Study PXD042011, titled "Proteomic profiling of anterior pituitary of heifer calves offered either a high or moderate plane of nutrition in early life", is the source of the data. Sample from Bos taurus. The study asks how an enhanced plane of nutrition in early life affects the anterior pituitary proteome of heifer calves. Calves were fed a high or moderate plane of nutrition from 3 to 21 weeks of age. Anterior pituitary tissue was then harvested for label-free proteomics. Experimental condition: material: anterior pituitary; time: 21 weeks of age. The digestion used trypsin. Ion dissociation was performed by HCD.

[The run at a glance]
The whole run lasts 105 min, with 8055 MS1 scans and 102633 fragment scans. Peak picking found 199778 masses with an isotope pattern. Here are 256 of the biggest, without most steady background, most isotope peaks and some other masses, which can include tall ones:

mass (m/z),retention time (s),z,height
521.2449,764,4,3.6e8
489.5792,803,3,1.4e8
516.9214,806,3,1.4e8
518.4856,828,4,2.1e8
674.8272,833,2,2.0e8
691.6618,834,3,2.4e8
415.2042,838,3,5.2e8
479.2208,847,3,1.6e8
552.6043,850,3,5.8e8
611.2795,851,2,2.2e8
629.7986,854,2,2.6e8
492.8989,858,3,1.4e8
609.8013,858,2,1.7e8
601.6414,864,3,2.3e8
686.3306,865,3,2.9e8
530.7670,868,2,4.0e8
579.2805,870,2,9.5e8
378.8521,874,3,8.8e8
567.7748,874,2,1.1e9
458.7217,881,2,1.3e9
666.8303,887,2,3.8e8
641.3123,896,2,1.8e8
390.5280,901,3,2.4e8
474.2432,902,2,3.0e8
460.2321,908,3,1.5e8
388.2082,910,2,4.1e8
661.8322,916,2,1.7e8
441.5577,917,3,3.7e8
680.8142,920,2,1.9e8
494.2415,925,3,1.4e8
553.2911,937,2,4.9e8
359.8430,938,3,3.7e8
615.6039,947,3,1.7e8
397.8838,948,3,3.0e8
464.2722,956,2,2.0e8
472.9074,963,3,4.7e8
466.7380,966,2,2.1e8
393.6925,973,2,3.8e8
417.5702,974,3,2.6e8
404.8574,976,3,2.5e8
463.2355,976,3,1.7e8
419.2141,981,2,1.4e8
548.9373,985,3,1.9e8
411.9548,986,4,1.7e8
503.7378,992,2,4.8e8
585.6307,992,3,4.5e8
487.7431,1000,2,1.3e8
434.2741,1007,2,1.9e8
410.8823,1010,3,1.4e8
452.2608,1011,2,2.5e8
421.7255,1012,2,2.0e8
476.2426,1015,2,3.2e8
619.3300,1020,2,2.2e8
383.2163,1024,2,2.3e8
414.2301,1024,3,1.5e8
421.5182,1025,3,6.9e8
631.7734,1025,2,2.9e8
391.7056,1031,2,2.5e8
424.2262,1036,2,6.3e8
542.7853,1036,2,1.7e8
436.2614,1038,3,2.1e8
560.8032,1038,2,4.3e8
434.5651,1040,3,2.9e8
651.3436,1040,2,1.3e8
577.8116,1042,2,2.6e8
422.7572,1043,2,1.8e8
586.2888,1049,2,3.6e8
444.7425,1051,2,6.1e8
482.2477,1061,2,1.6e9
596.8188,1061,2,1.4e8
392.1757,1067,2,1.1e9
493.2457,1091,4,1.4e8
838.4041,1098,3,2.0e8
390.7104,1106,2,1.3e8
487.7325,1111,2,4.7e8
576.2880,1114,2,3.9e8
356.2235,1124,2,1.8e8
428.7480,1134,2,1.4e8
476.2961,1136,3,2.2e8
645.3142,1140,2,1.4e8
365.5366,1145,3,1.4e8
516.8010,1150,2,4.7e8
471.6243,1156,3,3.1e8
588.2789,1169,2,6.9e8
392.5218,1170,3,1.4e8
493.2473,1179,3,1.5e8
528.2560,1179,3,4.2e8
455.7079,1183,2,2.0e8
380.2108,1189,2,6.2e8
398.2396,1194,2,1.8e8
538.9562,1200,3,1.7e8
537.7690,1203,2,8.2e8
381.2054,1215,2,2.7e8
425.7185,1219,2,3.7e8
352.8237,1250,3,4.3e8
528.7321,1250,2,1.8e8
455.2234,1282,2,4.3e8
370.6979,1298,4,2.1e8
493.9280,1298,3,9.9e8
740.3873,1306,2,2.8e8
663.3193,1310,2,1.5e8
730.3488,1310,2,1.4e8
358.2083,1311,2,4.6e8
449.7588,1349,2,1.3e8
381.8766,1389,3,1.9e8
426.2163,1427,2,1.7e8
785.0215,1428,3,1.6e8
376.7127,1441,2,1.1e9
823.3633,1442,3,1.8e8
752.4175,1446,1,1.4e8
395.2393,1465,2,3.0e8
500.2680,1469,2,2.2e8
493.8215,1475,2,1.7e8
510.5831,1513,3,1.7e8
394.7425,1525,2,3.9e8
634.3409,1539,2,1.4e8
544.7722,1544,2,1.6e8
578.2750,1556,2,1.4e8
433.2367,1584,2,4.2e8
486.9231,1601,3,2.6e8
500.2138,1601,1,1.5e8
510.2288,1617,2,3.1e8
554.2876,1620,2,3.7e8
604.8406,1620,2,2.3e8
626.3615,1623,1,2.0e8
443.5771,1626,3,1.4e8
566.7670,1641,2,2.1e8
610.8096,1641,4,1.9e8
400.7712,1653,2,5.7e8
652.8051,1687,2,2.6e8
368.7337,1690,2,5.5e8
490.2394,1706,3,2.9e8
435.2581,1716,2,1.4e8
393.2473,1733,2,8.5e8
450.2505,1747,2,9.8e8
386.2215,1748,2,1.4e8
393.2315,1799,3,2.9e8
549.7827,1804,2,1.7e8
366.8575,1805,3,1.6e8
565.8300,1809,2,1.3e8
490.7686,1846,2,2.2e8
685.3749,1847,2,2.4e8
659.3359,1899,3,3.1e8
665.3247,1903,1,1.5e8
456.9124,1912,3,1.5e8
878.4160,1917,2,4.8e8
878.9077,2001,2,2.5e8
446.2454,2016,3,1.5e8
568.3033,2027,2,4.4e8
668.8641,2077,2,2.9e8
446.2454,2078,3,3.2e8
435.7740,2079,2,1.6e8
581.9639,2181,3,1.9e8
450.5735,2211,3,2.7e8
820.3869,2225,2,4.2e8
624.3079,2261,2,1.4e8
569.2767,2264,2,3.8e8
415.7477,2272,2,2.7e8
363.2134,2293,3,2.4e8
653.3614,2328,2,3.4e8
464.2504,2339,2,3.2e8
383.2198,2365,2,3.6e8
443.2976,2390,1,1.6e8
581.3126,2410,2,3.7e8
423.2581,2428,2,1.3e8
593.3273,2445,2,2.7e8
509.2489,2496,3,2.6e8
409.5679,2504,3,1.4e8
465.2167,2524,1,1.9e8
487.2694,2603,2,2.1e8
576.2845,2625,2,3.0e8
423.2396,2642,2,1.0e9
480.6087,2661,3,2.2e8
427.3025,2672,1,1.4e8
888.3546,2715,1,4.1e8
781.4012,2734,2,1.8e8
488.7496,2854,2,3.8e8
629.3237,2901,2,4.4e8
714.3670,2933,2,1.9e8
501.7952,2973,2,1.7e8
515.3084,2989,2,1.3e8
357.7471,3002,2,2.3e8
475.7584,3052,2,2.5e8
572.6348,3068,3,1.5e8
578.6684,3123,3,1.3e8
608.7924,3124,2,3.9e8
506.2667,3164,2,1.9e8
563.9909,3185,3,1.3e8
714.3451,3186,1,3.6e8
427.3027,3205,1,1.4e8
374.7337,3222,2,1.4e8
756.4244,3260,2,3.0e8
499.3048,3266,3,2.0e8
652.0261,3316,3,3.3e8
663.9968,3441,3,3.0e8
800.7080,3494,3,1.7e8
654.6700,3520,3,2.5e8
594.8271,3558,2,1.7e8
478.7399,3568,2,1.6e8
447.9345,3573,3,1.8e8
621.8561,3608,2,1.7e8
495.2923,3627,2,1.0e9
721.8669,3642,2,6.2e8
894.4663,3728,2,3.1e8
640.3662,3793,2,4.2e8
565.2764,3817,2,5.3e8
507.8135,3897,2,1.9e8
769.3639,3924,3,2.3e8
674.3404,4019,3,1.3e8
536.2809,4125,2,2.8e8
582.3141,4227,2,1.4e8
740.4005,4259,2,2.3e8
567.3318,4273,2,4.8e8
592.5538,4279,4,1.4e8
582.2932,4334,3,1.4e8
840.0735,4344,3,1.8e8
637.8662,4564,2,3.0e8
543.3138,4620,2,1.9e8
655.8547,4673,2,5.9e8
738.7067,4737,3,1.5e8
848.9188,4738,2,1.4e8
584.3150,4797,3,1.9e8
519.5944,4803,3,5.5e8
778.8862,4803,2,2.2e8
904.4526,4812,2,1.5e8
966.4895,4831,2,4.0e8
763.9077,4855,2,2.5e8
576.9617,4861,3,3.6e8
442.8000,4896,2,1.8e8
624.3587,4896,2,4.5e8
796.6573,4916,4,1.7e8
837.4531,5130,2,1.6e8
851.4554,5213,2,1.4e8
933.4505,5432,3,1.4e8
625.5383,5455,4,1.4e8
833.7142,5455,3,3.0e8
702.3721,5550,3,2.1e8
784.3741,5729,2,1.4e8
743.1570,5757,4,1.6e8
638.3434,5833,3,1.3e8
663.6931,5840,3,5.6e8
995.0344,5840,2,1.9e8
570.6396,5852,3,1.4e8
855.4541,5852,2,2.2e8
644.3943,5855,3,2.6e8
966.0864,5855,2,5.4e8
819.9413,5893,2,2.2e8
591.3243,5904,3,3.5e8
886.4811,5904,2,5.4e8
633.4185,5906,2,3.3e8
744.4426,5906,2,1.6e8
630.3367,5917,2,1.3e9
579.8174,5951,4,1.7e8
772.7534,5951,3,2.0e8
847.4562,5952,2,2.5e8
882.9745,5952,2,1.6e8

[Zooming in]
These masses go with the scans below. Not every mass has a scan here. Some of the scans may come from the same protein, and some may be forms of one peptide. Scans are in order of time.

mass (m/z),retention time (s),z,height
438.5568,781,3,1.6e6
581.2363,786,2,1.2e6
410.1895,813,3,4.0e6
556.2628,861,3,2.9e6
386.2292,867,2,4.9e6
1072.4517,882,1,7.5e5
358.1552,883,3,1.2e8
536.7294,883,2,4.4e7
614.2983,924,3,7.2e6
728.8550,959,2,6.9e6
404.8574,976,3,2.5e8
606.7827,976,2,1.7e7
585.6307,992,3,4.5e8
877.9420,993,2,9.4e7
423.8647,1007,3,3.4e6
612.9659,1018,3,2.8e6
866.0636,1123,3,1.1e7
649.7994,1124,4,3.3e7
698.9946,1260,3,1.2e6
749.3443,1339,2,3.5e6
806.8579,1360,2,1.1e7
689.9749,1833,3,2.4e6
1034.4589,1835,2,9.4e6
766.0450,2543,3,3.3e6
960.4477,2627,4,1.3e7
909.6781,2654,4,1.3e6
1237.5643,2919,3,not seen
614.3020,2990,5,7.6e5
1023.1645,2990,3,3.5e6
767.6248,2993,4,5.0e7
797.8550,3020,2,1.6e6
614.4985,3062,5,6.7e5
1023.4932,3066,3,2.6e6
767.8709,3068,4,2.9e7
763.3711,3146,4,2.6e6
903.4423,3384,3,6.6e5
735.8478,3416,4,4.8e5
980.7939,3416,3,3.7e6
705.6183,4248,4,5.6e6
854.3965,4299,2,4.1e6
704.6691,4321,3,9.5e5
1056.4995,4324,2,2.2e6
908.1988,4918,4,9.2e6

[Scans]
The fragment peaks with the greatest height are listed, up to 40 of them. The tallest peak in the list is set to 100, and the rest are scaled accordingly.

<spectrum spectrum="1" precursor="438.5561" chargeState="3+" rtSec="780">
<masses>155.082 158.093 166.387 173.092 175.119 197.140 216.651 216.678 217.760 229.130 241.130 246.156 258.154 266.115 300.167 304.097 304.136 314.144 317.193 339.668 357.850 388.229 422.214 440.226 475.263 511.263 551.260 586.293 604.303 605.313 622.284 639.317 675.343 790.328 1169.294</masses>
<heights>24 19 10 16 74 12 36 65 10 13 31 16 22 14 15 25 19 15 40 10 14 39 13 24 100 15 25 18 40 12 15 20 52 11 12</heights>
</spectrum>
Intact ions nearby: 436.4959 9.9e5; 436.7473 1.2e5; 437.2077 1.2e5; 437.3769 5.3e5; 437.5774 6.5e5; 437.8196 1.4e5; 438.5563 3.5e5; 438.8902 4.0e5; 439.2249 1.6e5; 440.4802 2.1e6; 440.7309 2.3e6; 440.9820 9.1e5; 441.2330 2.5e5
Suggested sequence: RGPEAQAESAAAR
Reliability: firm, 99%
Source protein: Pro-opiomelanocortin (POMC, P01190)
What each peak is:
475.263 → y5+
175.119 → y1+
675.343 → y7+
604.303 → y6+
317.193 → y3+
388.229 → y4+
440.226 → b4+
155.082 → internal GP
639.317 → b6+
158.093 → y1-NH3+
586.293 → y6-H2O+
246.156 → y2+
511.263 → b5+
300.167 → y3-NH3+
229.130 → y2-NH3+
422.214 → b4-H2O+

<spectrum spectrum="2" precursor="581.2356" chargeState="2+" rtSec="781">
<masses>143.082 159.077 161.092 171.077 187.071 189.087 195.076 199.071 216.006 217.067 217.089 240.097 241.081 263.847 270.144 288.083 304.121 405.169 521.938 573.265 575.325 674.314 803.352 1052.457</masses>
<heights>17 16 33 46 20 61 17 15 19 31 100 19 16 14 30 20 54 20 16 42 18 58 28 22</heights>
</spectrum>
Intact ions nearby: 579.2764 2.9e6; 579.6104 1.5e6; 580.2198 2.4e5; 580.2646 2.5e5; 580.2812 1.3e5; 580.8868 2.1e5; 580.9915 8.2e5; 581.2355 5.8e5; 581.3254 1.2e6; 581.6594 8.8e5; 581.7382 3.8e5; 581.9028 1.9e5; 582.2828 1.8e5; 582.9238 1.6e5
Suggested sequence: GDDAETGPRED
Reliability: good, 90%
Source protein: Pro-opiomelanocortin (POMC, P01190)
What each peak is:
674.314 → y6+
573.265 → y5+
803.352 → y7+
288.083 → b3+

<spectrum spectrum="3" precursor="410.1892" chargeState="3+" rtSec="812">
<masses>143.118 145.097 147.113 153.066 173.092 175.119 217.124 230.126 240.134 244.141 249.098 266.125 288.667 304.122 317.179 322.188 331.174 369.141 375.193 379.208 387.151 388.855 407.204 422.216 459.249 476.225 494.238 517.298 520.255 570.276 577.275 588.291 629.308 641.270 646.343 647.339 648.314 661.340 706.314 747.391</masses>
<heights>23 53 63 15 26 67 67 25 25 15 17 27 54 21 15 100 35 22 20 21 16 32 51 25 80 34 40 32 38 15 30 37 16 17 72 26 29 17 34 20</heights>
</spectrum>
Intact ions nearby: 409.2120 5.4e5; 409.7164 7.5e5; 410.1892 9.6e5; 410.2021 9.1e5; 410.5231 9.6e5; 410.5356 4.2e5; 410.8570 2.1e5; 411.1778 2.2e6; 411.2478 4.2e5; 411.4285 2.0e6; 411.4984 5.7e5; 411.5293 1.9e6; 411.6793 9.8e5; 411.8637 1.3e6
Suggested sequence: RSYSM[+15.9949]EHFR
Reliability: firm, 99%
Source protein: Pro-opiomelanocortin (POMC, P01190)
What each peak is:
322.188 → y2+
459.249 → y3+
175.119 → y1+
407.204 → b3+
494.238 → b4+
588.291 → y4+
476.225 → b4-H2O+
706.314 → b6-CH4SO+
388.855 → prec-CH4SO+++
577.275 → b5-CH4SO+
230.126 → y3++
379.208 → a3+
641.270 → b5+
244.141 → b2+
570.276 → y4-H2O+

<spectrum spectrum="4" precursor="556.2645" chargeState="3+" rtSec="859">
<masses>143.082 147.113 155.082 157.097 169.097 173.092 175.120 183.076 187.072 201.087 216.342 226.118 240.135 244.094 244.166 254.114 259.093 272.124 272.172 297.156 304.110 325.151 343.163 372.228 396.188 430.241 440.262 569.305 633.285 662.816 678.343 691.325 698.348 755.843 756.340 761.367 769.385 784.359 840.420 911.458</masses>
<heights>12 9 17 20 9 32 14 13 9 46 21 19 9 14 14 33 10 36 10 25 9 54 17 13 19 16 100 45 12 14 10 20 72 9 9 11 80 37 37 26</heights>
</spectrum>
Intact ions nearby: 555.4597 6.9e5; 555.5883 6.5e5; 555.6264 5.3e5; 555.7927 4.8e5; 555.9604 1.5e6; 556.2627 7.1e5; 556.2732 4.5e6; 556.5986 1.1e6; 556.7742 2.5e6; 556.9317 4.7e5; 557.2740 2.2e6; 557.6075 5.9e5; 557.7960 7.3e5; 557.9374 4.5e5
Suggested sequence: VGEGPGPRGDDAETGPR
Reliability: good, 90%
Source protein: Pro-opiomelanocortin (POMC, P01190)
What each peak is:
325.151 → b4-H2O+
784.359 → y16++
157.097 → b2+
691.325 → y14++
343.163 → b4+
430.241 → y4+
244.094 → internal GEG
662.816 → y13++
175.120 → y1+
272.172 → y2+
756.340 → y15++ isotope
755.843 → y15++

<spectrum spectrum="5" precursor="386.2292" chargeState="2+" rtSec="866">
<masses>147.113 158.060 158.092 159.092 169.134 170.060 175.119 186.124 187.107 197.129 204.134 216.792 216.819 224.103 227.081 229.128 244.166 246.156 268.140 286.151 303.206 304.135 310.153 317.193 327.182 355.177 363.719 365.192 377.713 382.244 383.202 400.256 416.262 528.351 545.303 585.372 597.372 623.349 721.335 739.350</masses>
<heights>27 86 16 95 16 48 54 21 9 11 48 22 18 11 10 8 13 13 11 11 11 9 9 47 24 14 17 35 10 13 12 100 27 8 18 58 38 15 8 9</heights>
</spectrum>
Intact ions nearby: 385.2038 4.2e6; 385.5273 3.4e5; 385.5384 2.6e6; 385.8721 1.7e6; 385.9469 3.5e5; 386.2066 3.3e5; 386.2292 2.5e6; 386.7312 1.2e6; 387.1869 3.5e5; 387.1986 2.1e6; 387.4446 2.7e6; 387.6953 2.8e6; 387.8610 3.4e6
Suggested sequence: WGKPVGK
Reliability: firm, 99%
Source protein: Pro-opiomelanocortin (POMC, P01190)
What each peak is:
400.256 → y4+
159.092 → imm(W)
585.372 → y6+
204.134 → y2+
147.113 → y1+
186.124 → y2-H2O+
355.177 → b3-NH3+
382.244 → y4-H2O+
303.206 → y3+
377.713 → prec-NH3++
187.107 → y2-NH3+
528.351 → y5+

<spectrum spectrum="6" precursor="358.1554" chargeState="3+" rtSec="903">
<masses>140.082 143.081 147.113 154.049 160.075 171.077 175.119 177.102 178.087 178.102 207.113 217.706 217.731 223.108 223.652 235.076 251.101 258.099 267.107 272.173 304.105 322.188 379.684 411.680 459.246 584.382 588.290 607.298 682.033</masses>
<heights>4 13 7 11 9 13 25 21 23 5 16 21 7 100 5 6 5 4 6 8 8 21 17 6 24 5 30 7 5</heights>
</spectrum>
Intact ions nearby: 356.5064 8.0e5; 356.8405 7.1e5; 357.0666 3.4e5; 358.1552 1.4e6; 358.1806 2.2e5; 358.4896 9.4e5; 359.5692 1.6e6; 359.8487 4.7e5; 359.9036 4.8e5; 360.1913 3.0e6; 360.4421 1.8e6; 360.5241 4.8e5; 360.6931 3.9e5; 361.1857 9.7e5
Relative to scan 3, this peptide measures about 156.10 Da lighter. Shared peaks include scan 3's y1+, y2+, y3+ and y4+. Moved by the same mass: that scan's b3+ to 251.101 (b2+ here).
Suggested sequence: SYSM[+15.9949]EHFR
Reliability: firm, 99%
Source protein: Pro-opiomelanocortin (POMC, P01190)
What each peak is:
223.108 → a2+
588.290 → y4+
175.119 → y1+
459.246 → y3+
322.188 → y2+
379.684 → y6-CH4SO++
411.680 → y6++
235.076 → internal SM[+15.9949]
267.107 → internal EH
251.101 → b2+

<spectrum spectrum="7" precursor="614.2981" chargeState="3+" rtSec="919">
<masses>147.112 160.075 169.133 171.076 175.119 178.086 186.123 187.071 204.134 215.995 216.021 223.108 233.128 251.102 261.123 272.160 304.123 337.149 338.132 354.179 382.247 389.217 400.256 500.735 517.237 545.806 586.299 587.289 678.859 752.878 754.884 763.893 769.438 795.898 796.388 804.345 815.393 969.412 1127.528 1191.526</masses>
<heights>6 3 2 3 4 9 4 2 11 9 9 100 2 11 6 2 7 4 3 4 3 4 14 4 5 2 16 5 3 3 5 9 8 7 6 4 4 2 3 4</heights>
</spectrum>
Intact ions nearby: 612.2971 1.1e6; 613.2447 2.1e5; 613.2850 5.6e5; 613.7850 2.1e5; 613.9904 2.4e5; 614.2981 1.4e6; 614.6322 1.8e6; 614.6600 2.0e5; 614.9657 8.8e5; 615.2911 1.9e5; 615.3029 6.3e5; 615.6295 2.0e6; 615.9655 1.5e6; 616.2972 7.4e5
Against scan 5, the neutral mass is about 1069.43 Da heavier. Recurring here: scan 5's y1+, y2+ and y4+.
Suggested sequence: SYSM[+15.9949]EHFRW[+15.9949]GKPVGK
Reliability: fair, 70%
Source protein: Pro-opiomelanocortin (POMC, P01190), if the peptide is right
What each peak is:
223.108 → a2+
400.256 → y4+
204.134 → y2+
251.102 → b2+
763.893 → y13-CH4SO++
795.898 → y13++
147.112 → y1+
186.123 → y2-H2O+
678.859 → y11++
338.132 → b3+
545.806 → y9++

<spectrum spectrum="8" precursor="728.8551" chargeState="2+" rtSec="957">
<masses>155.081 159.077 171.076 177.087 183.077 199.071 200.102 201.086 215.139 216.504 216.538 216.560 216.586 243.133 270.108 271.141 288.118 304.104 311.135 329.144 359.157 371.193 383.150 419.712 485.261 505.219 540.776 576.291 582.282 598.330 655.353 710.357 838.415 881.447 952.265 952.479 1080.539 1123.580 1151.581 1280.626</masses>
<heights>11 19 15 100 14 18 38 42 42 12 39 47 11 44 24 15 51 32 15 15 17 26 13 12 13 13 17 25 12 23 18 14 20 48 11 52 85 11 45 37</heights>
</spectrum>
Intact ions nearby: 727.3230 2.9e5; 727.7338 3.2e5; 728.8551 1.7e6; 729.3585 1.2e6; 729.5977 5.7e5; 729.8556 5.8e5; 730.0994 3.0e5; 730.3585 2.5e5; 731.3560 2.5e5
Suggested sequence: LEQARGPEAQAESA
Reliability: firm, 99%
Source protein: Pro-opiomelanocortin (POMC, P01190)
What each peak is:
177.087 → y2+
1080.539 → b10+
952.479 → b9+
288.118 → y3-H2O+
881.447 → b8+
1151.581 → b11+
243.133 → b2+
201.086 → internal EA
215.139 → a2+
200.102 → internal QA
1280.626 → b12+
371.193 → b3+
576.291 → b11++
598.330 → b5+
159.077 → y2-H2O+
655.353 → b6+
359.157 → y4-H2O+
540.776 → b10++
271.141 → internal AQA
329.144 → internal EQA
311.135 → internal EQA-H2O
183.077 → internal EA-H2O
505.219 → y5+
155.081 → internal GP
1123.580 → a11+

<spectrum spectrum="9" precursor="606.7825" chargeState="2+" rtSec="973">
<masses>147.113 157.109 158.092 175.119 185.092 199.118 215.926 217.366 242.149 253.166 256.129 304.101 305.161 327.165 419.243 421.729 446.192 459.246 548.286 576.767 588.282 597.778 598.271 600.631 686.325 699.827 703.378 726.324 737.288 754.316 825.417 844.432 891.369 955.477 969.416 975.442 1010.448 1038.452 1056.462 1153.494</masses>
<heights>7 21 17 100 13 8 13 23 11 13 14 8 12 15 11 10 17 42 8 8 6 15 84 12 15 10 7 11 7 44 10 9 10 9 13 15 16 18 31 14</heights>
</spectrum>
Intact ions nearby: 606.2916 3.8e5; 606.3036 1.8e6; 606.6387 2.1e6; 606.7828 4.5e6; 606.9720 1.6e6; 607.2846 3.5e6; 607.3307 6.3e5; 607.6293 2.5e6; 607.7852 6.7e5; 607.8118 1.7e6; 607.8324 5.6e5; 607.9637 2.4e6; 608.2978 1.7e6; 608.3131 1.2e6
Against scan 3, this peptide measures about 16.00 Da lighter. Recurring here: that scan's y1+, y3+ and y4+.
Suggested sequence: RSYSMEHFR
Reliability: firm, 99%
Source protein: Pro-opiomelanocortin (POMC, P01190)
What each peak is:
175.119 → y1+
598.271 → prec-NH3++
754.316 → b6+
459.246 → y3+
1056.462 → y8+
157.109 → y1-H2O+
1038.452 → b8+
158.092 → y1-NH3+
446.192 → b7++
1010.448 → a8+
597.778 → prec-H2O++
969.416 → y7+
305.161 → y2-NH3+
726.324 → a6+
891.369 → b7+
737.288 → b6-NH3+
588.282 → y4+

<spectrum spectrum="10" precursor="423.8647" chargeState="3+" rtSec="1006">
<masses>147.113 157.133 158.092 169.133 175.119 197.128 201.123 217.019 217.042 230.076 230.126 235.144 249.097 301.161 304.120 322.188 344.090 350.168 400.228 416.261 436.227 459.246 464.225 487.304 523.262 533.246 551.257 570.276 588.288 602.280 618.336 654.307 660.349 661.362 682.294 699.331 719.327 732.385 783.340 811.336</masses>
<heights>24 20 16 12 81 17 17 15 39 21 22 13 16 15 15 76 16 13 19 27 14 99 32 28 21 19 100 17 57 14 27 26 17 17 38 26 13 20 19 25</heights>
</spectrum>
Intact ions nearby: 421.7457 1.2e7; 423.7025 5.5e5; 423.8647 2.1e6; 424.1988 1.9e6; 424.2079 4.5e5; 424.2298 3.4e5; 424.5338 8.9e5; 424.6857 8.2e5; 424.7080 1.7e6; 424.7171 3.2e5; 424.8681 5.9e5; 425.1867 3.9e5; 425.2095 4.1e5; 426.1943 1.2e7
Relative to scan 9, this peptide measures about 57.02 Da heavier. The peaks in common include scan 9's y1+, y3+ and y4+. Moved by the same mass: scan 9's b6+ to 811.336.
Suggested sequence: [+57.0215]-RSYSMEHFR
Reliability: fair, 75%
Source protein: Pro-opiomelanocortin (POMC, P01190), if the peptide is right
What each peak is:
551.257 → b4+
459.246 → y3+
175.119 → y1+
322.188 → y2+
588.288 → y4+
682.294 → b5+
464.225 → b3+
654.307 → a5+
811.336 → b6+
230.126 → y3++
523.262 → a4+
783.340 → a6+
533.246 → b4-H2O+
570.276 → y4-H2O+
158.092 → y1-NH3+
301.161 → b2+
436.227 → a3+
719.327 → y5+

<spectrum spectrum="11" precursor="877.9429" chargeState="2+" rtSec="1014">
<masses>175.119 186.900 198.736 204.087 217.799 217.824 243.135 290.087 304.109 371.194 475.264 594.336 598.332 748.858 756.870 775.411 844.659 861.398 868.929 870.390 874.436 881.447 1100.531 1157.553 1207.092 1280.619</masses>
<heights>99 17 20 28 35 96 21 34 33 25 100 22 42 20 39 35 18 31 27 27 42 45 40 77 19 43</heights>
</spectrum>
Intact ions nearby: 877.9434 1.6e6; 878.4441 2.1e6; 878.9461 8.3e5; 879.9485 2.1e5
Relative to scan 8, the neutral mass is about 298.18 Da heavier. Recurring here: that scan's b2+, b3+, b5+, b8+ and b12+. Shifted by that mass: that scan's y2+ to 475.264 (y5+ here).
Suggested sequence: LEQARGPEAQAESAAAR
Reliability: good, 90%
Source protein: Pro-opiomelanocortin (POMC, P01190)
What each peak is:
475.264 → y5+
175.119 → y1+
1157.553 → y12+
881.447 → b8+
1280.619 → b12+
598.332 → b5+
874.436 → y9+
1100.531 → y11+
756.870 → y15++
868.929 → prec-H2O++
371.194 → b3+
243.135 → b2+

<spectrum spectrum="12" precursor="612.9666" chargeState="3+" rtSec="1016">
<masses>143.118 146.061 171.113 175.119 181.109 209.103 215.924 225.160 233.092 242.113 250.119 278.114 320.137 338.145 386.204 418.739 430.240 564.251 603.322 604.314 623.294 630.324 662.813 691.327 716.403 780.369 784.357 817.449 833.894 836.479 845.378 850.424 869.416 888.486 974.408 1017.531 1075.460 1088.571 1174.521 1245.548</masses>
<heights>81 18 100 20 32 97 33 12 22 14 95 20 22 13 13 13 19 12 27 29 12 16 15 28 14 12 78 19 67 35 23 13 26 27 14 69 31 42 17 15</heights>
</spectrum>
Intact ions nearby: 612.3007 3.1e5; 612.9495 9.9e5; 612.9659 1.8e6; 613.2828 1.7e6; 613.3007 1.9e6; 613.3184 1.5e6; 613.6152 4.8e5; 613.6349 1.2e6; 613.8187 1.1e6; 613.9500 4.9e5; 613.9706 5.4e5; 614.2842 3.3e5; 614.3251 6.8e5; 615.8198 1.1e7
Compared with scan 4, the neutral mass is about 170.11 Da heavier. The peaks in common include that scan's y1+, y4+, y13++, y14++ and y16++.
Suggested sequence: VAVGEGPGPRGDDAETGPR
Reliability: good, 90%
Source protein: Pro-opiomelanocortin (POMC, P01190)
What each peak is:
171.113 → b2+
143.118 → a2+
784.357 → y16++
833.894 → y17++
691.327 → y14++
869.416 → y18++
175.119 → y1+
430.240 → y4+
630.324 → y6+
662.813 → y13++

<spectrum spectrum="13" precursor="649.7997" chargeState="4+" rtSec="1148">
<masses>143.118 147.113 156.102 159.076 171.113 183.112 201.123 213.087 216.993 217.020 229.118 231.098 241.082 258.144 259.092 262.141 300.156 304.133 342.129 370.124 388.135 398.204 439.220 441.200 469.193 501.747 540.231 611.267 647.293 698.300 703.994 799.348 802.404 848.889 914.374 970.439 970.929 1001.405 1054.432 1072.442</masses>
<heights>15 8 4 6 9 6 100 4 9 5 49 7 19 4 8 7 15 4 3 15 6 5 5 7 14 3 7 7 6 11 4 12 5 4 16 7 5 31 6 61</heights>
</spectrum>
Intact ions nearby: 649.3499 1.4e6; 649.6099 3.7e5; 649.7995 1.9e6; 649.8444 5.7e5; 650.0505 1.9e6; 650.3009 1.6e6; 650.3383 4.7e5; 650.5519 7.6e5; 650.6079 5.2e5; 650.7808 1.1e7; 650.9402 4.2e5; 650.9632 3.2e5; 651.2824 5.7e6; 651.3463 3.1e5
Suggested sequence: EEEVAVGEGPGPRGDDAETGPREDK
Reliability: good, 90%
Source protein: Pro-opiomelanocortin (POMC, P01190)
What each peak is:
241.082 → b2-H2O+
370.124 → b3-H2O+
469.193 → b4-H2O+
147.113 → y1+
259.092 → b2+
970.439 → y19++
262.141 → y2+
540.231 → b5-H2O+
231.098 → a2+
388.135 → b3+
647.293 → y19+++
802.404 → y7+
703.994 → y21+++
848.889 → y16++
501.747 → y9++
Likely interfering peptide: DIASDTSGDYEK (2+), giving b2+ 229.118, b3+ 300.156, y3+ 439.220, y5+ 611.267, y6+ 698.300, y7+ 799.348, y8+ 914.374, y9+ 1001.405, y10+ 1072.442

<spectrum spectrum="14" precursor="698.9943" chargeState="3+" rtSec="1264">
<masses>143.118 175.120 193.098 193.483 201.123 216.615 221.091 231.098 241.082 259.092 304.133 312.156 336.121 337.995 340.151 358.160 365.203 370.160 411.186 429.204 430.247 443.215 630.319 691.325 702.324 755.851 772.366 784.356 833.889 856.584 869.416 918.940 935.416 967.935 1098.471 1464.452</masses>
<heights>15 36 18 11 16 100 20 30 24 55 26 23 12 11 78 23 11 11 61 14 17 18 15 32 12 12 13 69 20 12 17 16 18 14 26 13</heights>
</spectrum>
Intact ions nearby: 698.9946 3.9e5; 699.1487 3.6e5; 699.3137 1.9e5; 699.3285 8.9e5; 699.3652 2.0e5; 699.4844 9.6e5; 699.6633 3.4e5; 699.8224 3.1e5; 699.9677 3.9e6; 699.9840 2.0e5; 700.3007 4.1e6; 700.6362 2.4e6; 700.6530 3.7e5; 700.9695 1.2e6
Relative to scan 12, this peptide measures about 258.08 Da heavier. Shared peaks include that scan's y1+, y4+, y6+, y14++, y16++, y17++ and y18++. Moved by the same mass: scan 12's b2+ to 429.204 (b4+ here).
Suggested sequence: EEVAVGEGPGPRGDDAETGPR
Reliability: good, 90%
Source protein: Pro-opiomelanocortin (POMC, P01190)
What each peak is:
340.151 → b3-H2O+
784.356 → y16++
411.186 → b4-H2O+
259.092 → b2+
175.120 → y1+
691.325 → y14++
231.098 → a2+
241.082 → b2-H2O+
358.160 → b3+
833.889 → y17++
869.416 → y18++
430.247 → y4+
918.940 → y19++
630.319 → y6+
429.204 → b4+
755.851 → y15++

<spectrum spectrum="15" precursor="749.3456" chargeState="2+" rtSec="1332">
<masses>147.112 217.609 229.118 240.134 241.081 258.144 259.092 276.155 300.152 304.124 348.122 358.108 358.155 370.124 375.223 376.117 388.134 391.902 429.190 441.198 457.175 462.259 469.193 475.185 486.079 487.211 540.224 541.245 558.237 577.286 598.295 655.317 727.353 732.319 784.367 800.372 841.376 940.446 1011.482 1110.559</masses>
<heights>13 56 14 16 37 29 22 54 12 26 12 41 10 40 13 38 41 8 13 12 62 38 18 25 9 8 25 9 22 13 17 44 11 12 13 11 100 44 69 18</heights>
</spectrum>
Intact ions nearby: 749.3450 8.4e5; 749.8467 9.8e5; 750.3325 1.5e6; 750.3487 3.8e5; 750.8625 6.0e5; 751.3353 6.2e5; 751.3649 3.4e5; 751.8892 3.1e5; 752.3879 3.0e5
Suggested sequence: EEEVAVGEGPGPRGD
Reliability: firm, 99%
Source protein: Pro-opiomelanocortin (POMC, P01190)
What each peak is:
841.376 → y9+
1011.482 → y11+
940.446 → y10+
655.317 → y7+
388.134 → b3+
370.124 → b3-H2O+
241.081 → b2-H2O+
540.224 → b5-H2O+
558.237 → b5+
259.092 → b2+
469.193 → b4-H2O+
1110.559 → y12+
598.295 → y6+
229.118 → internal EV
784.367 → y8+
300.152 → internal EVA
487.211 → b4+

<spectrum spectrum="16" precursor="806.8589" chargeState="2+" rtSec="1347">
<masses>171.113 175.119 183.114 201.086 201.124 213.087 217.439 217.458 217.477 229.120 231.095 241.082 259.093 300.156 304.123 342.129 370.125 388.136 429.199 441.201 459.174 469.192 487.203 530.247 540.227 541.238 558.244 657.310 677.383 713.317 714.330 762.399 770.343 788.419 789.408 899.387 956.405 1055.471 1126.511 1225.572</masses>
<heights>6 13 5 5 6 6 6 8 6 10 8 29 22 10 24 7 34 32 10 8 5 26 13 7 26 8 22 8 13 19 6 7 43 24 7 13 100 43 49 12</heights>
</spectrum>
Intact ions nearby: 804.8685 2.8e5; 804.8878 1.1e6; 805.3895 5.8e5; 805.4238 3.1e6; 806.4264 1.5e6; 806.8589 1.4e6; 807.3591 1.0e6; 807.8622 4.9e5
Relative to scan 15, this peptide measures about 115.03 Da heavier. Shared peaks include that scan's b2+, b3+, b4+ and b5+. Shifted by that mass: that scan's y6+ to 713.317 (y7+ here), y7+ to 770.343 (y8+ here), y8+ to 899.387 (y9+ here), y9+ to 956.405 (y10+ here), y10+ to 1055.471 (y11+ here).
Suggested sequence: EEEVAVGEGPGPRGDD
Reliability: firm, 99%
Source protein: Pro-opiomelanocortin (POMC, P01190)
What each peak is:
956.405 → y10+
1126.511 → y12+
1055.471 → y11+
770.343 → y8+
370.125 → b3-H2O+
388.136 → b3+
241.082 → b2-H2O+
540.227 → b5-H2O+
469.192 → b4-H2O+
259.093 → b2+
558.244 → b5+
713.317 → y7+
899.387 → y9+
487.203 → b4+
1225.572 → y13+
300.156 → internal EVA
429.199 → internal EEVA
229.120 → internal EV
657.310 → b6+
541.238 → y5-H2O+
231.095 → a2+
530.247 → a5+
714.330 → b7+
171.113 → internal VA
201.124 → internal EV-CO

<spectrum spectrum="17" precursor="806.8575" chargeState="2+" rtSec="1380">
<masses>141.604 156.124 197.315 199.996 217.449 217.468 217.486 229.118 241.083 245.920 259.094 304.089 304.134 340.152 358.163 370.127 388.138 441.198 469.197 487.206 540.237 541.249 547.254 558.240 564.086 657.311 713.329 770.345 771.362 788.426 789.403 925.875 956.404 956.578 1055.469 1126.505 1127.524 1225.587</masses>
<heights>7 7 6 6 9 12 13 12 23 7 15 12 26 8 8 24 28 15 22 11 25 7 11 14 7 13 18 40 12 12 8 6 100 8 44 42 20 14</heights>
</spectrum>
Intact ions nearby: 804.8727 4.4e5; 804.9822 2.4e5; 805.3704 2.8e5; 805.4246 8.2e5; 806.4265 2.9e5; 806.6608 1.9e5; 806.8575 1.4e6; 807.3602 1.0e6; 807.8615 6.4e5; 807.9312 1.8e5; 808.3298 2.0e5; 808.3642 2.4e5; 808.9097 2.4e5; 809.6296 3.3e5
The same precursor as scan 16. Recurring here: scan 16's b5+, b6+, y7+, y8+, y10+, y11+, y12+ and y13+.
Suggested sequence: EEEVAVGEGPGPRGDD
Reliability: good, 90%
Source protein: Pro-opiomelanocortin (POMC, P01190)
What each peak is:
956.404 → y10+
1055.469 → y11+
1126.505 → y12+
770.345 → y8+
388.138 → b3+
540.237 → b5-H2O+
370.127 → b3-H2O+
241.083 → b2-H2O+
469.197 → b4-H2O+
713.329 → y7+
441.198 → y9-H2O++
259.094 → b2+
558.240 → b5+
1225.587 → y13+
657.311 → b6+
229.118 → internal EV
487.206 → b4+
358.163 → internal EEV
340.152 → internal EEV-H2O

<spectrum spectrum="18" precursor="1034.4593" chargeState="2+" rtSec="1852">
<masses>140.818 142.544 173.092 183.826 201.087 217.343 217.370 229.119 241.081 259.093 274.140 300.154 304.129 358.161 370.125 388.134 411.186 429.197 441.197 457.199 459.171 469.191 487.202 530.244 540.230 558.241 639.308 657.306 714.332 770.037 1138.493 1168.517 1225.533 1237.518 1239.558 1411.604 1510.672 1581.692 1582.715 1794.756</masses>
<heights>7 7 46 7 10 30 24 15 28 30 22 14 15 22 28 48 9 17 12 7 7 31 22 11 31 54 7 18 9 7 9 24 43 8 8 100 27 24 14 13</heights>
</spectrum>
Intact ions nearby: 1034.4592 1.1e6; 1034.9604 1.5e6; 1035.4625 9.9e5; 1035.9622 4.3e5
Against scan 16, the neutral mass is about 455.20 Da heavier. Shared peaks include that scan's b2+, b3+, b4+, b5+, b6+ and b7+. Moved by the same mass: scan 16's y7+ to 1168.517 (y12+ here), y8+ to 1225.533 (y13+ here), y10+ to 1411.604 (y15+ here), y11+ to 1510.672 (y16+ here), y12+ to 1581.692 (y17+ here).
Suggested sequence: EEEVAVGEGPGPRGDDAETGP
Reliability: firm, 99%
Source protein: Pro-opiomelanocortin (POMC, P01190)
What each peak is:
1411.604 → y15+
558.241 → b5+
388.134 → b3+
173.092 → y2+
1225.533 → y13+
469.191 → b4-H2O+
540.230 → b5-H2O+
259.093 → b2+
370.125 → b3-H2O+
241.081 → b2-H2O+
1510.672 → y16+
1581.692 → y17+
1168.517 → y12+
487.202 → b4+
358.161 → internal EEV
274.140 → y3+
657.306 → b6+
429.197 → internal EEVA
229.119 → internal EV
300.154 → internal EVA
1794.756 → b18+
530.244 → a5+
201.087 → internal AE
714.332 → b7+
639.308 → b6-H2O+

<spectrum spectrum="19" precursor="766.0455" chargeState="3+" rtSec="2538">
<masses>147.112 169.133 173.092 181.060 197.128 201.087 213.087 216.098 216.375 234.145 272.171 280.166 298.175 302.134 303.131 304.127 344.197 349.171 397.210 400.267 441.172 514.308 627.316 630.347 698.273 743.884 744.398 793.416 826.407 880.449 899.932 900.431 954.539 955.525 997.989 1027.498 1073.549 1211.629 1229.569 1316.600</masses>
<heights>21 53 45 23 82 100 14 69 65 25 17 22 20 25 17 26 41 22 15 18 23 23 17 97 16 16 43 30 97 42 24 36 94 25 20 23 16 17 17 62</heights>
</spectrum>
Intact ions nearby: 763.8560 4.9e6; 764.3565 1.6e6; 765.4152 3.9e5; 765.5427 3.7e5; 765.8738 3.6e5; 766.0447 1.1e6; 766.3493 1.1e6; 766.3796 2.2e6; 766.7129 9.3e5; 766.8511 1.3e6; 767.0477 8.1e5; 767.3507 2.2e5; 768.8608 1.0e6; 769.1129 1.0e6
Suggested sequence: AETPVFPGNGDEQPLTENPRK
Reliability: firm, 99%
Source protein: Pro-opiomelanocortin (POMC, P01190)
What each peak is:
201.087 → b2+
826.407 → y15++
954.539 → y8+
173.092 → a2+
744.398 → y6+
344.197 → internal PVF
900.431 → y16++ isotope
302.134 → b3+
899.932 → y16++
441.172 → internal PGNGD
514.308 → y4+
280.166 → internal TPV-H2O
147.112 → y1+
298.175 → internal TPV
997.989 → y18++
400.267 → y3+
627.316 → b6-H2O+
1211.629 → y10+

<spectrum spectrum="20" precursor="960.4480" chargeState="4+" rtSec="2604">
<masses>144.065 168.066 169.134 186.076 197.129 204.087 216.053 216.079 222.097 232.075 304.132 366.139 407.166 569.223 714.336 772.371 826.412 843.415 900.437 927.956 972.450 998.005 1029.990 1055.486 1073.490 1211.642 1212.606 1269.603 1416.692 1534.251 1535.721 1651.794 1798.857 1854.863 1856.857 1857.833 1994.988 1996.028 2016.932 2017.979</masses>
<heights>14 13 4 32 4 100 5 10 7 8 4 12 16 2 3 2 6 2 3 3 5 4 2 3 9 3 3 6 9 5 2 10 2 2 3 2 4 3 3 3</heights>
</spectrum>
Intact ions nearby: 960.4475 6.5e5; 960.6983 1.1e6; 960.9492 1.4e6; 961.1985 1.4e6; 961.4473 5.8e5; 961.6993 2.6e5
Suggested sequence: unidentified

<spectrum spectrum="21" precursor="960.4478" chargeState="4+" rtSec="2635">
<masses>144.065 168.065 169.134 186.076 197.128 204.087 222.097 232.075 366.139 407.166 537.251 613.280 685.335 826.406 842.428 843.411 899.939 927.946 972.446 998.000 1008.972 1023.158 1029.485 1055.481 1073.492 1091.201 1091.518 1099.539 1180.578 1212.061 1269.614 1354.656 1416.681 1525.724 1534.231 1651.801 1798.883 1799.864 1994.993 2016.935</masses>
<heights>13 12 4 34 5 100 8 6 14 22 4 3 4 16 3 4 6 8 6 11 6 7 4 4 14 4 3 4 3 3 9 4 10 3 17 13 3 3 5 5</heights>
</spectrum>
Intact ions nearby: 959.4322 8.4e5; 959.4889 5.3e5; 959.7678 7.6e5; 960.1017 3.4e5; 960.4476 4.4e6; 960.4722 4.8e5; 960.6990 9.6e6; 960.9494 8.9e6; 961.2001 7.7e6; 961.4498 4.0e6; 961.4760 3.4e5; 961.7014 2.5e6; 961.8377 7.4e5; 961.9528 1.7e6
Suggested sequence: no confident match

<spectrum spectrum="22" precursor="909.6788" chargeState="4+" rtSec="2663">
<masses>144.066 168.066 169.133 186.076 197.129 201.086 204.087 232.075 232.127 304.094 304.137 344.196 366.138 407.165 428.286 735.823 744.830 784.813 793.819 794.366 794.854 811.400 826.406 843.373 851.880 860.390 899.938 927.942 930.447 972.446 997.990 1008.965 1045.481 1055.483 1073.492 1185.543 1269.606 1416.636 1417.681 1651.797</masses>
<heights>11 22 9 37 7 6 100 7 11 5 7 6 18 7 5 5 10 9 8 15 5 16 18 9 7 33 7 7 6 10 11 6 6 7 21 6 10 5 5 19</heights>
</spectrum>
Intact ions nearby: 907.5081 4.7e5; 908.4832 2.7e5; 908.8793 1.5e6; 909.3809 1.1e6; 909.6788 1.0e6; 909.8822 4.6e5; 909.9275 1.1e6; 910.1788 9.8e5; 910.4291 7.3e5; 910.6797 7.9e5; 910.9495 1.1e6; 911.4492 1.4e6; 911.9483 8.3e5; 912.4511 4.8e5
Suggested sequence: unknown

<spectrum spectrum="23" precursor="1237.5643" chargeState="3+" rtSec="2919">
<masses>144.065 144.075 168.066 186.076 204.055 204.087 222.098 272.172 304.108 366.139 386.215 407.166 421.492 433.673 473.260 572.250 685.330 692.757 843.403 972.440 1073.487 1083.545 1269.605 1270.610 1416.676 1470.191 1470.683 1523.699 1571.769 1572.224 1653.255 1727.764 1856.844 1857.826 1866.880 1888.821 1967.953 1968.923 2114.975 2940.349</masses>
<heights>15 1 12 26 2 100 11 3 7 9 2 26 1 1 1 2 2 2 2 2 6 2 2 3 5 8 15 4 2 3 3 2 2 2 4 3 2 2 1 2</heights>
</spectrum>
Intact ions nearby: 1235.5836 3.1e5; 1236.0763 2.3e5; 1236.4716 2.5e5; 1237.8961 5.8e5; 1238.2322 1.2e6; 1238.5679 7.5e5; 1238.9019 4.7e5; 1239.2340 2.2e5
Suggested sequence: no confident match

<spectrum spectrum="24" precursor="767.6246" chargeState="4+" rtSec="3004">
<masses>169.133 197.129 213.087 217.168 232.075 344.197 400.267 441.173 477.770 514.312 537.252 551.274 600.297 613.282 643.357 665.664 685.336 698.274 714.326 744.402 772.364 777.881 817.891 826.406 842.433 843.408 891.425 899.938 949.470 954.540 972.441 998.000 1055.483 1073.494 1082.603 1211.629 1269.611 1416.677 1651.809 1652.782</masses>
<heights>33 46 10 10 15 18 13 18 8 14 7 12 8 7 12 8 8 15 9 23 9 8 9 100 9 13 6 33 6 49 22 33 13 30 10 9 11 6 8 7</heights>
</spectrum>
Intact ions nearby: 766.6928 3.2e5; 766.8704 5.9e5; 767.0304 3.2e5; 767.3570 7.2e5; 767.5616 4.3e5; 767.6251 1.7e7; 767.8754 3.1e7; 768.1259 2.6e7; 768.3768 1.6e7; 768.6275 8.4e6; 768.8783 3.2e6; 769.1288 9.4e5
Against scan 19, this peptide measures about 771.35 Da heavier. Shared peaks include that scan's y3+, y4+, y6+, y8+, y10+, y15++, y16++ and y18++. Moved by the same mass: scan 19's b2+ to 972.441 (b9+ here), b3+ to 1073.494 (b10+ here).
Suggested sequence: AC[+57.0215]KPDLSAETPVFPGNGDEQPLTENPRK
Reliability: firm, 99%
Source protein: Pro-opiomelanocortin (POMC, P01190)
What each peak is:
826.406 → y15++
954.540 → y8+
197.129 → internal PV
998.000 → y18++
169.133 → internal PV-CO
899.938 → y16++
1073.494 → b10+
744.402 → y6+
972.441 → b9+
344.197 → internal PVF
441.173 → internal PGNGD
232.075 → b2+
514.312 → y4+
1055.483 → b10-H2O+
843.408 → b8+
400.267 → y3+
551.274 → y15+++
643.357 → y5+
1269.611 → b12+
213.087 → internal PD
1082.603 → y9+
1211.629 → y10+
772.364 → b7+
817.891 → y15-NH3++
1651.809 → y15+
777.881 → y14++
685.336 → b6+
477.770 → y8++
600.297 → y16+++
665.664 → y18+++
537.252 → b10++
613.282 → internal PDLSAE
949.470 → y17++
1416.677 → b13+
891.425 → y16-NH3++

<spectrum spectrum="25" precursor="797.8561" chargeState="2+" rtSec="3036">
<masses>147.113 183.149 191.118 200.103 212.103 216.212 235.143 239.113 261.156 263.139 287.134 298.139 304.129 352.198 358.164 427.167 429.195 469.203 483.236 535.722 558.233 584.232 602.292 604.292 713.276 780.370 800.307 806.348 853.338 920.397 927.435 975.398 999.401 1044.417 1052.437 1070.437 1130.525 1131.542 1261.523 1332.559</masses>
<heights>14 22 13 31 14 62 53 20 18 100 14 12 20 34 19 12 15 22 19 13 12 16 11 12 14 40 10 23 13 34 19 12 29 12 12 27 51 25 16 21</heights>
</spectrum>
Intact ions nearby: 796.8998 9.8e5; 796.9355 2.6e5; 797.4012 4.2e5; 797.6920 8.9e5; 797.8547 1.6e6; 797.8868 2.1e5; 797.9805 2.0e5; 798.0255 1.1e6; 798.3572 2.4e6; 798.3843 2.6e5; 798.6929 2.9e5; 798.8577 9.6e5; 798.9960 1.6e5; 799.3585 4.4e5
Suggested sequence: VYPNGAEDESAQAFP
Reliability: fair, 80%
Source protein: Pro-opiomelanocortin (POMC, P01190), if the peptide is right
What each peak is:
263.139 → b2+
235.143 → a2+
469.203 → internal PNGAE
1332.559 → b13+
1261.523 → b12+
287.134 → internal SAQ
1044.417 → b10-H2O+
975.398 → b9+
602.292 → b6+

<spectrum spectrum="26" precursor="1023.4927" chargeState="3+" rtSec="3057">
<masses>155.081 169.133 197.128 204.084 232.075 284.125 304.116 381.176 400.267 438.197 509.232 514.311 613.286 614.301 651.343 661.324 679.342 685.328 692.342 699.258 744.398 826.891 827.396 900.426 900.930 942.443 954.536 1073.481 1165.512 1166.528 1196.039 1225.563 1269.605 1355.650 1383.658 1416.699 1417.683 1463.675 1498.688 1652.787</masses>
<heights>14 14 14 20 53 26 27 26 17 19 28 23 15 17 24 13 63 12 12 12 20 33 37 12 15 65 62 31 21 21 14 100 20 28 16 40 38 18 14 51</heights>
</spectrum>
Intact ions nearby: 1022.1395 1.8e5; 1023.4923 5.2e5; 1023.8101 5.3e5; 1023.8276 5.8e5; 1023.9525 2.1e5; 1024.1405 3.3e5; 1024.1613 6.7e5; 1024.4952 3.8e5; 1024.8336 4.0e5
Relative to scan 24, the neutral mass is about 0.99 Da heavier. The peaks in common include scan 24's b6+, b10+, b12+, b13+, y3+, y4+, y6+ and y8+. Shifted by that mass, divided by the ion's charge: scan 24's y15+ to 1652.787, y15++ to 826.891, y16++ to 900.426.
Suggested sequence: AC[+57.0215]KPDLSAETPVFPGN[+0.9840]GDEQPLTENPRK
Reliability: good, 85%
Source protein: Pro-opiomelanocortin (POMC, P01190)
What each peak is:
954.536 → y8+
232.075 → b2+
1652.787 → y15+
1416.699 → b13+
827.396 → y15++ isotope
826.891 → y15++
1073.481 → b10+
514.311 → y4+
744.398 → y6+
1269.605 → b12+
204.084 → a2+
400.267 → y3+
1383.658 → b26++
900.930 → y16++ isotope
1498.688 → y13+
685.328 → b6+
900.426 → y16++
692.342 → y12++

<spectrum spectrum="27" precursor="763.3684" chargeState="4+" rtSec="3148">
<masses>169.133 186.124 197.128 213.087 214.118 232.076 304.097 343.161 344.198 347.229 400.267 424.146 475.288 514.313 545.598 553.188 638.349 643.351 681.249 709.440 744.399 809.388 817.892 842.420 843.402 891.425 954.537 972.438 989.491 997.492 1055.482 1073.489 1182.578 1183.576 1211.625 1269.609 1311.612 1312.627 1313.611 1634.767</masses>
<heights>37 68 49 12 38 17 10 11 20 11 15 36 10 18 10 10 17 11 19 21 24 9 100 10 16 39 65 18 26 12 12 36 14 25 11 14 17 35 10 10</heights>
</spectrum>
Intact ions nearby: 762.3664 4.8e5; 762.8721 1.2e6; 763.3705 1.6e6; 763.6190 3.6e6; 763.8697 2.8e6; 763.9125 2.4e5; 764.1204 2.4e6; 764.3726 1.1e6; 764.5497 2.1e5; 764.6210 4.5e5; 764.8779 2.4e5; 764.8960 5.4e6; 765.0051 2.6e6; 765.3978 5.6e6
Suggested sequence: AC[+57.0215]KPDLSAETPVFPGN[-17.0265]GDEQPLTENPRK
Reliability: speculative, 30%
Could also be: AC[+57.0215]KPDLSAETPVFPGNGDEQ[-17.0265]PLTENPRK (speculative, 5%)
Same sequence; the site is what is uncertain.
Source protein: Pro-opiomelanocortin (POMC, P01190), if the peptide is right
What each peak is for the first candidate:
817.892 → y15++
954.537 → y8+
197.128 → internal PV
891.425 → y16++
169.133 → internal PV-CO
1073.489 → b10+
424.146 → internal PGN[-17.0265]GD
989.491 → y18++
1183.576 → y22++
744.399 → y6+
344.198 → internal PVF
972.438 → b9+
514.313 → y4+
232.076 → b2+
843.402 → b8+
400.267 → y3+
1269.609 → b12+
1055.482 → b10-H2O+
213.087 → internal PD
1211.625 → y10+
643.351 → y5+
1634.767 → y15+
553.188 → internal PGN[-17.0265]GDE
545.598 → y15+++
809.388 → y15-NH3++

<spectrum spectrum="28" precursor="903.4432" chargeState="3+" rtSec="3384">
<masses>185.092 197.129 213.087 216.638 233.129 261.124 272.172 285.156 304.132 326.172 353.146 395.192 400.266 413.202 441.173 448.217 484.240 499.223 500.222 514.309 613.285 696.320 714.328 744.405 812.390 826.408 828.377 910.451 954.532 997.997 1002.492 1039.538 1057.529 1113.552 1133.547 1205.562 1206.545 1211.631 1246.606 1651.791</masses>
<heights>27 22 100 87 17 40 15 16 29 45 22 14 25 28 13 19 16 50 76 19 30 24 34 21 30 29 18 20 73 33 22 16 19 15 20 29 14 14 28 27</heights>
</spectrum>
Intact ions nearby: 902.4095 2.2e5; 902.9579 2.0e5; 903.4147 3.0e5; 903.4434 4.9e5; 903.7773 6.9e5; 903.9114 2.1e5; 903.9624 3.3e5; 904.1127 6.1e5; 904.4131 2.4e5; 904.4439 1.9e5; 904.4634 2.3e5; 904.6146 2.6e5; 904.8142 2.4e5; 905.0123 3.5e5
Relative to scan 24, the neutral mass is about 359.16 Da lighter. Shared peaks include that scan's y3+, y4+, y6+, y8+, y10+, y15+, y15++ and y18++. Shifted by that mass: that scan's b6+ to 326.172 (b3+ here), b7+ to 413.202 (b4+ here), b8+ to 484.240 (b5+ here), b9+ to 613.285 (b6+ here), b10+ to 714.328 (b7+ here).
Suggested sequence: PDLSAETPVFPGNGDEQPLTENPRK
Reliability: firm, 99%
Source protein: Pro-opiomelanocortin (POMC, P01190)
What each peak is:
213.087 → b2+
954.532 → y8+
326.172 → b3+
714.328 → b7+
997.997 → y18++
613.285 → b6+
826.408 → y15++
413.202 → b4+
185.092 → a2+
1651.791 → y15+
400.266 → y3+
696.320 → b7-H2O+
197.129 → internal PV
744.405 → y6+
910.451 → b9+
1057.529 → b10+
514.309 → y4+
484.240 → b5+
1211.631 → y10+
395.192 → b4-H2O+
441.173 → internal PGNGD

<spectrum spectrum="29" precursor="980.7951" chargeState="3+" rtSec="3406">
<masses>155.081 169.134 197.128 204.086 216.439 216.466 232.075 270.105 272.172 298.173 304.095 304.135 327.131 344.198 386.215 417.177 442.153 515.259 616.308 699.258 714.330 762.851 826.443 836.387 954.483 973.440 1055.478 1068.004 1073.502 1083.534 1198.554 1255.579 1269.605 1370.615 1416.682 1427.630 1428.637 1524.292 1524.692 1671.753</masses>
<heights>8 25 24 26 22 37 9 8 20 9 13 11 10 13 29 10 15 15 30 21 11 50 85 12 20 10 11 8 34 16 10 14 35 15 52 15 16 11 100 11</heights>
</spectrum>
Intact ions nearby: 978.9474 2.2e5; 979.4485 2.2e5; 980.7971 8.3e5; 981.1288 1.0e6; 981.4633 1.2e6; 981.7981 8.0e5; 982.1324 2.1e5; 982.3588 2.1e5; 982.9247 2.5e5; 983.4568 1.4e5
Compared with scan 26, the neutral mass is about 128.09 Da lighter. Shared peaks include that scan's b2+, b10+, b12+ and b13+. Shifted by that mass: that scan's y3+ to 272.172 (y2+ here), y4+ to 386.215 (y3+ here), y6+ to 616.308 (y5+ here), y8+ to 826.443 (y7+ here), y13+ to 1370.615 (y12+ here).
Suggested sequence: AC[+57.0215]KPDLSAETPVFPGN[+0.9840]GDEQPLTENPR
Reliability: firm, 98%
Source protein: Pro-opiomelanocortin (POMC, P01190)
What each peak is:
1524.692 → y14+
826.443 → y7+
1416.682 → b13+
762.851 → y14++
1269.605 → b12+
1073.502 → b10+
616.308 → y5+
386.215 → y3+
169.134 → internal PV-CO
197.128 → internal PV
272.172 → y2+
954.483 → y8+
1083.534 → y9+
1428.637 → y13+ isotope
515.259 → y4+
1370.615 → y12+
1427.630 → y13+
1255.579 → y11+
344.198 → internal PVF
836.387 → y15++
1671.753 → y15+
1055.478 → b10-H2O+
714.330 → y13++
417.177 → internal FPGN[+0.9840]
327.131 → internal PGN[+0.9840]G
1198.554 → y10+
232.075 → b2+
155.081 → internal PG

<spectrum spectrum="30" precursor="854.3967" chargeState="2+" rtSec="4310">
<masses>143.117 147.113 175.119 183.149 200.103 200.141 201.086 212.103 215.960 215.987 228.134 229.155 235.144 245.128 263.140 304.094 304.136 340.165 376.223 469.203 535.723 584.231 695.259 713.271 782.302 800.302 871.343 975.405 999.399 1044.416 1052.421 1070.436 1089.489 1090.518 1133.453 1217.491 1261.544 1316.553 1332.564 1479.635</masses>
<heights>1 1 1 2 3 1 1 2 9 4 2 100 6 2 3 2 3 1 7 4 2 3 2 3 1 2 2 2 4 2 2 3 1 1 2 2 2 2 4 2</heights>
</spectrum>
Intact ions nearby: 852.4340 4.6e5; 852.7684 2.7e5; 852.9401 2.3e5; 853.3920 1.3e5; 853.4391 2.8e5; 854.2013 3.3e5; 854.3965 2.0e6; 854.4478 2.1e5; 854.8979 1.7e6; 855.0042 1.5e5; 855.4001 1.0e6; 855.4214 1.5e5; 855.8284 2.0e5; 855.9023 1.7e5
Suggested sequence: VYPNGAEDESAQAFPL
Reliability: good, 85%
Source protein: Pro-opiomelanocortin (POMC, P01190)
What each peak is:
229.155 → y2+
376.223 → y3+
235.144 → a2+
1332.564 → b13+
469.203 → internal PNGAE
584.231 → internal PNGAED
263.140 → b2+
200.103 → internal AQ
212.103 → internal PN
1479.635 → b14+
245.128 → b2-H2O+
1261.544 → b12+
1133.453 → b11+
1044.416 → b10-H2O+
975.405 → b9+
201.086 → internal AE
1089.489 → y10-NH3+

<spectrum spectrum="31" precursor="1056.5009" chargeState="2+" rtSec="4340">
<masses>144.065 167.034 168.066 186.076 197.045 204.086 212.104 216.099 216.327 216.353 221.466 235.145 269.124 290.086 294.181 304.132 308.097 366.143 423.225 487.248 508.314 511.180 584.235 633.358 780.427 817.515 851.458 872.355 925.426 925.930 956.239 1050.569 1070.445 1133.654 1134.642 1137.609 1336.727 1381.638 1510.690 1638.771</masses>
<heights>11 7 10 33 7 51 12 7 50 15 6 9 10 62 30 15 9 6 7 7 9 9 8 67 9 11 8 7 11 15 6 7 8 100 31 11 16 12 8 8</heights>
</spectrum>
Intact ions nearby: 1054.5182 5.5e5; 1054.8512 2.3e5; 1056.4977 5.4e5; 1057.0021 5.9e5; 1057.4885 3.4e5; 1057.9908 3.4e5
Suggested sequence: VYPNGAEDESAQAFPLEFK
Reliability: firm, 99%
Source protein: Pro-opiomelanocortin (POMC, P01190)
What each peak is:
633.358 → y5+
294.181 → y2+
925.930 → y17++ isotope
1381.638 → y12+
1137.609 → y10+
925.426 → y17++
269.124 → internal PNG
780.427 → y6+
235.145 → a2+
851.458 → y7+
1638.771 → y15+
1510.690 → y13+
1050.569 → y9+
423.225 → y3+

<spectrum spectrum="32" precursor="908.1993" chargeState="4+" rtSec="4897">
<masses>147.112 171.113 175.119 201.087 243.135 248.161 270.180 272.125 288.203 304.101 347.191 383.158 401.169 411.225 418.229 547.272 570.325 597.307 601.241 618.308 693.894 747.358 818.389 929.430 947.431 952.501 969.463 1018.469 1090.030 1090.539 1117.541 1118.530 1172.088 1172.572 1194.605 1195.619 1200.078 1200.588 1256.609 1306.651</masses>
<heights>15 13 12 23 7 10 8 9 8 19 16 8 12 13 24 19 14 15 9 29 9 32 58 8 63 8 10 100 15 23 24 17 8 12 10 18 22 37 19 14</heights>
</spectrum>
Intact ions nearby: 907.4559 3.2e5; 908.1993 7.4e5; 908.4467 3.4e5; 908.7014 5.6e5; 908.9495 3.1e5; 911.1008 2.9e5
Suggested sequence: LEQARGPEAQAESAAARAELEYGLVAEAEAEAAEK at M+1
Reliability: good, 85%
Source protein: Pro-opiomelanocortin (POMC, P01190)
What each peak is:
1018.469 → y10+
947.431 → y9+
818.389 → y8+
1200.588 → b23++ isotope
747.358 → y7+
618.308 → y6+
418.229 → y4+
1117.541 → y11+
201.087 → internal EA
1090.539 → b21++ isotope
1200.078 → b23++
1256.609 → b24++
547.272 → y5+
1118.530 → b33+++
347.191 → y3+
147.112 → y1+
1090.030 → b21++
171.113 → internal GL
401.169 → internal AEAE
1172.572 → y34+++
272.125 → internal AEA
952.501 → b9+
270.180 → internal GLV
929.430 → y9-H2O+
243.135 → b2+

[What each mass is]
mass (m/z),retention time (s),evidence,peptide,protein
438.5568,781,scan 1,RGPEAQAESAAAR,POMC
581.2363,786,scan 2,GDDAETGPRED,POMC
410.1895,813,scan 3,RSYSM[+15.9949]EHFR,POMC
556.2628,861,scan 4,VGEGPGPRGDDAETGPR,POMC
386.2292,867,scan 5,WGKPVGK,POMC
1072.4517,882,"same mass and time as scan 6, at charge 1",SYSM[+15.9949]EHFR,POMC
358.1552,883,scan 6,SYSM[+15.9949]EHFR,POMC
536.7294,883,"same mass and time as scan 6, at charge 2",SYSM[+15.9949]EHFR,POMC
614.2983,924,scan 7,SYSM[+15.9949]EHFRW[+15.9949]GKPVGK (uncertain),"POMC, if the peptide is right"
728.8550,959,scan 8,LEQARGPEAQAESA,POMC
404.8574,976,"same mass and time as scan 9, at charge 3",RSYSMEHFR,POMC
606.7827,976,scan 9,RSYSMEHFR,POMC
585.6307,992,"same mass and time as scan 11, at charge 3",LEQARGPEAQAESAAAR,POMC
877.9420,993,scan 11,LEQARGPEAQAESAAAR,POMC
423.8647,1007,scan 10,[+57.0215]-RSYSMEHFR (uncertain),"POMC, if the peptide is right"
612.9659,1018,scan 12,VAVGEGPGPRGDDAETGPR,POMC
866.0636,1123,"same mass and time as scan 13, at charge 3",EEEVAVGEGPGPRGDDAETGPREDK,POMC
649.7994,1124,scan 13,EEEVAVGEGPGPRGDDAETGPREDK,POMC
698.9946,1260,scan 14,EEVAVGEGPGPRGDDAETGPR,POMC
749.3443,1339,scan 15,EEEVAVGEGPGPRGD,POMC
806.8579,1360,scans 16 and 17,EEEVAVGEGPGPRGDD,POMC
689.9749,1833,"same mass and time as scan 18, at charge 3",EEEVAVGEGPGPRGDDAETGP,POMC
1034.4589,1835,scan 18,EEEVAVGEGPGPRGDDAETGP,POMC
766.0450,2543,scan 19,AETPVFPGNGDEQPLTENPRK,POMC
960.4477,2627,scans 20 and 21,unknown,-
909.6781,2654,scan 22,unknown,-
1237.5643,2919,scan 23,unknown,-
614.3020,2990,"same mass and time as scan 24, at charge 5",AC[+57.0215]KPDLSAETPVFPGNGDEQPLTENPRK,POMC
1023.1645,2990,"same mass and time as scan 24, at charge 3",AC[+57.0215]KPDLSAETPVFPGNGDEQPLTENPRK,POMC
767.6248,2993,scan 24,AC[+57.0215]KPDLSAETPVFPGNGDEQPLTENPRK,POMC
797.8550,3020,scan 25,VYPNGAEDESAQAFP (uncertain),"POMC, if the peptide is right"
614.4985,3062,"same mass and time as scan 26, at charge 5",AC[+57.0215]KPDLSAETPVFPGN[+0.9840]GDEQPLTENPRK,POMC
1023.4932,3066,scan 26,AC[+57.0215]KPDLSAETPVFPGN[+0.9840]GDEQPLTENPRK,POMC
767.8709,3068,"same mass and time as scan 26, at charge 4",AC[+57.0215]KPDLSAETPVFPGN[+0.9840]GDEQPLTENPRK,POMC
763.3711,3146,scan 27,AC[+57.0215]KPDLSAETPVFPGN[-17.0265]GDEQPLTENPRK (only a guess),"POMC, if the peptide is right"
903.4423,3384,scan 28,PDLSAETPVFPGNGDEQPLTENPRK,POMC
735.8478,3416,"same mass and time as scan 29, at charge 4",AC[+57.0215]KPDLSAETPVFPGN[+0.9840]GDEQPLTENPR,POMC
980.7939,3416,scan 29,AC[+57.0215]KPDLSAETPVFPGN[+0.9840]GDEQPLTENPR,POMC
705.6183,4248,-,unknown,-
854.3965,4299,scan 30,VYPNGAEDESAQAFPL,POMC
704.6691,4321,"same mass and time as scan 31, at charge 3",VYPNGAEDESAQAFPLEFK,POMC
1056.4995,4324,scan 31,VYPNGAEDESAQAFPLEFK,POMC
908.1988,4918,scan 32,LEQARGPEAQAESAAARAELEYGLVAEAEAEAAEK at M+1,POMC

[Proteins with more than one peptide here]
- Scans 1, 2, 3, 4, 5, 6, 8, 9, 11, 12, 13, 14, 15, 16, 17, 18, 19, 24, 26, 28, 29, 30, 31 and 32: 21 peptides of Pro-opiomelanocortin (POMC, P01190). These scans cover residues 49-76, 106-146, 153-171 and 179-213 of its 265 residues. Scans 7, 10, 25 and 27 may belong here too.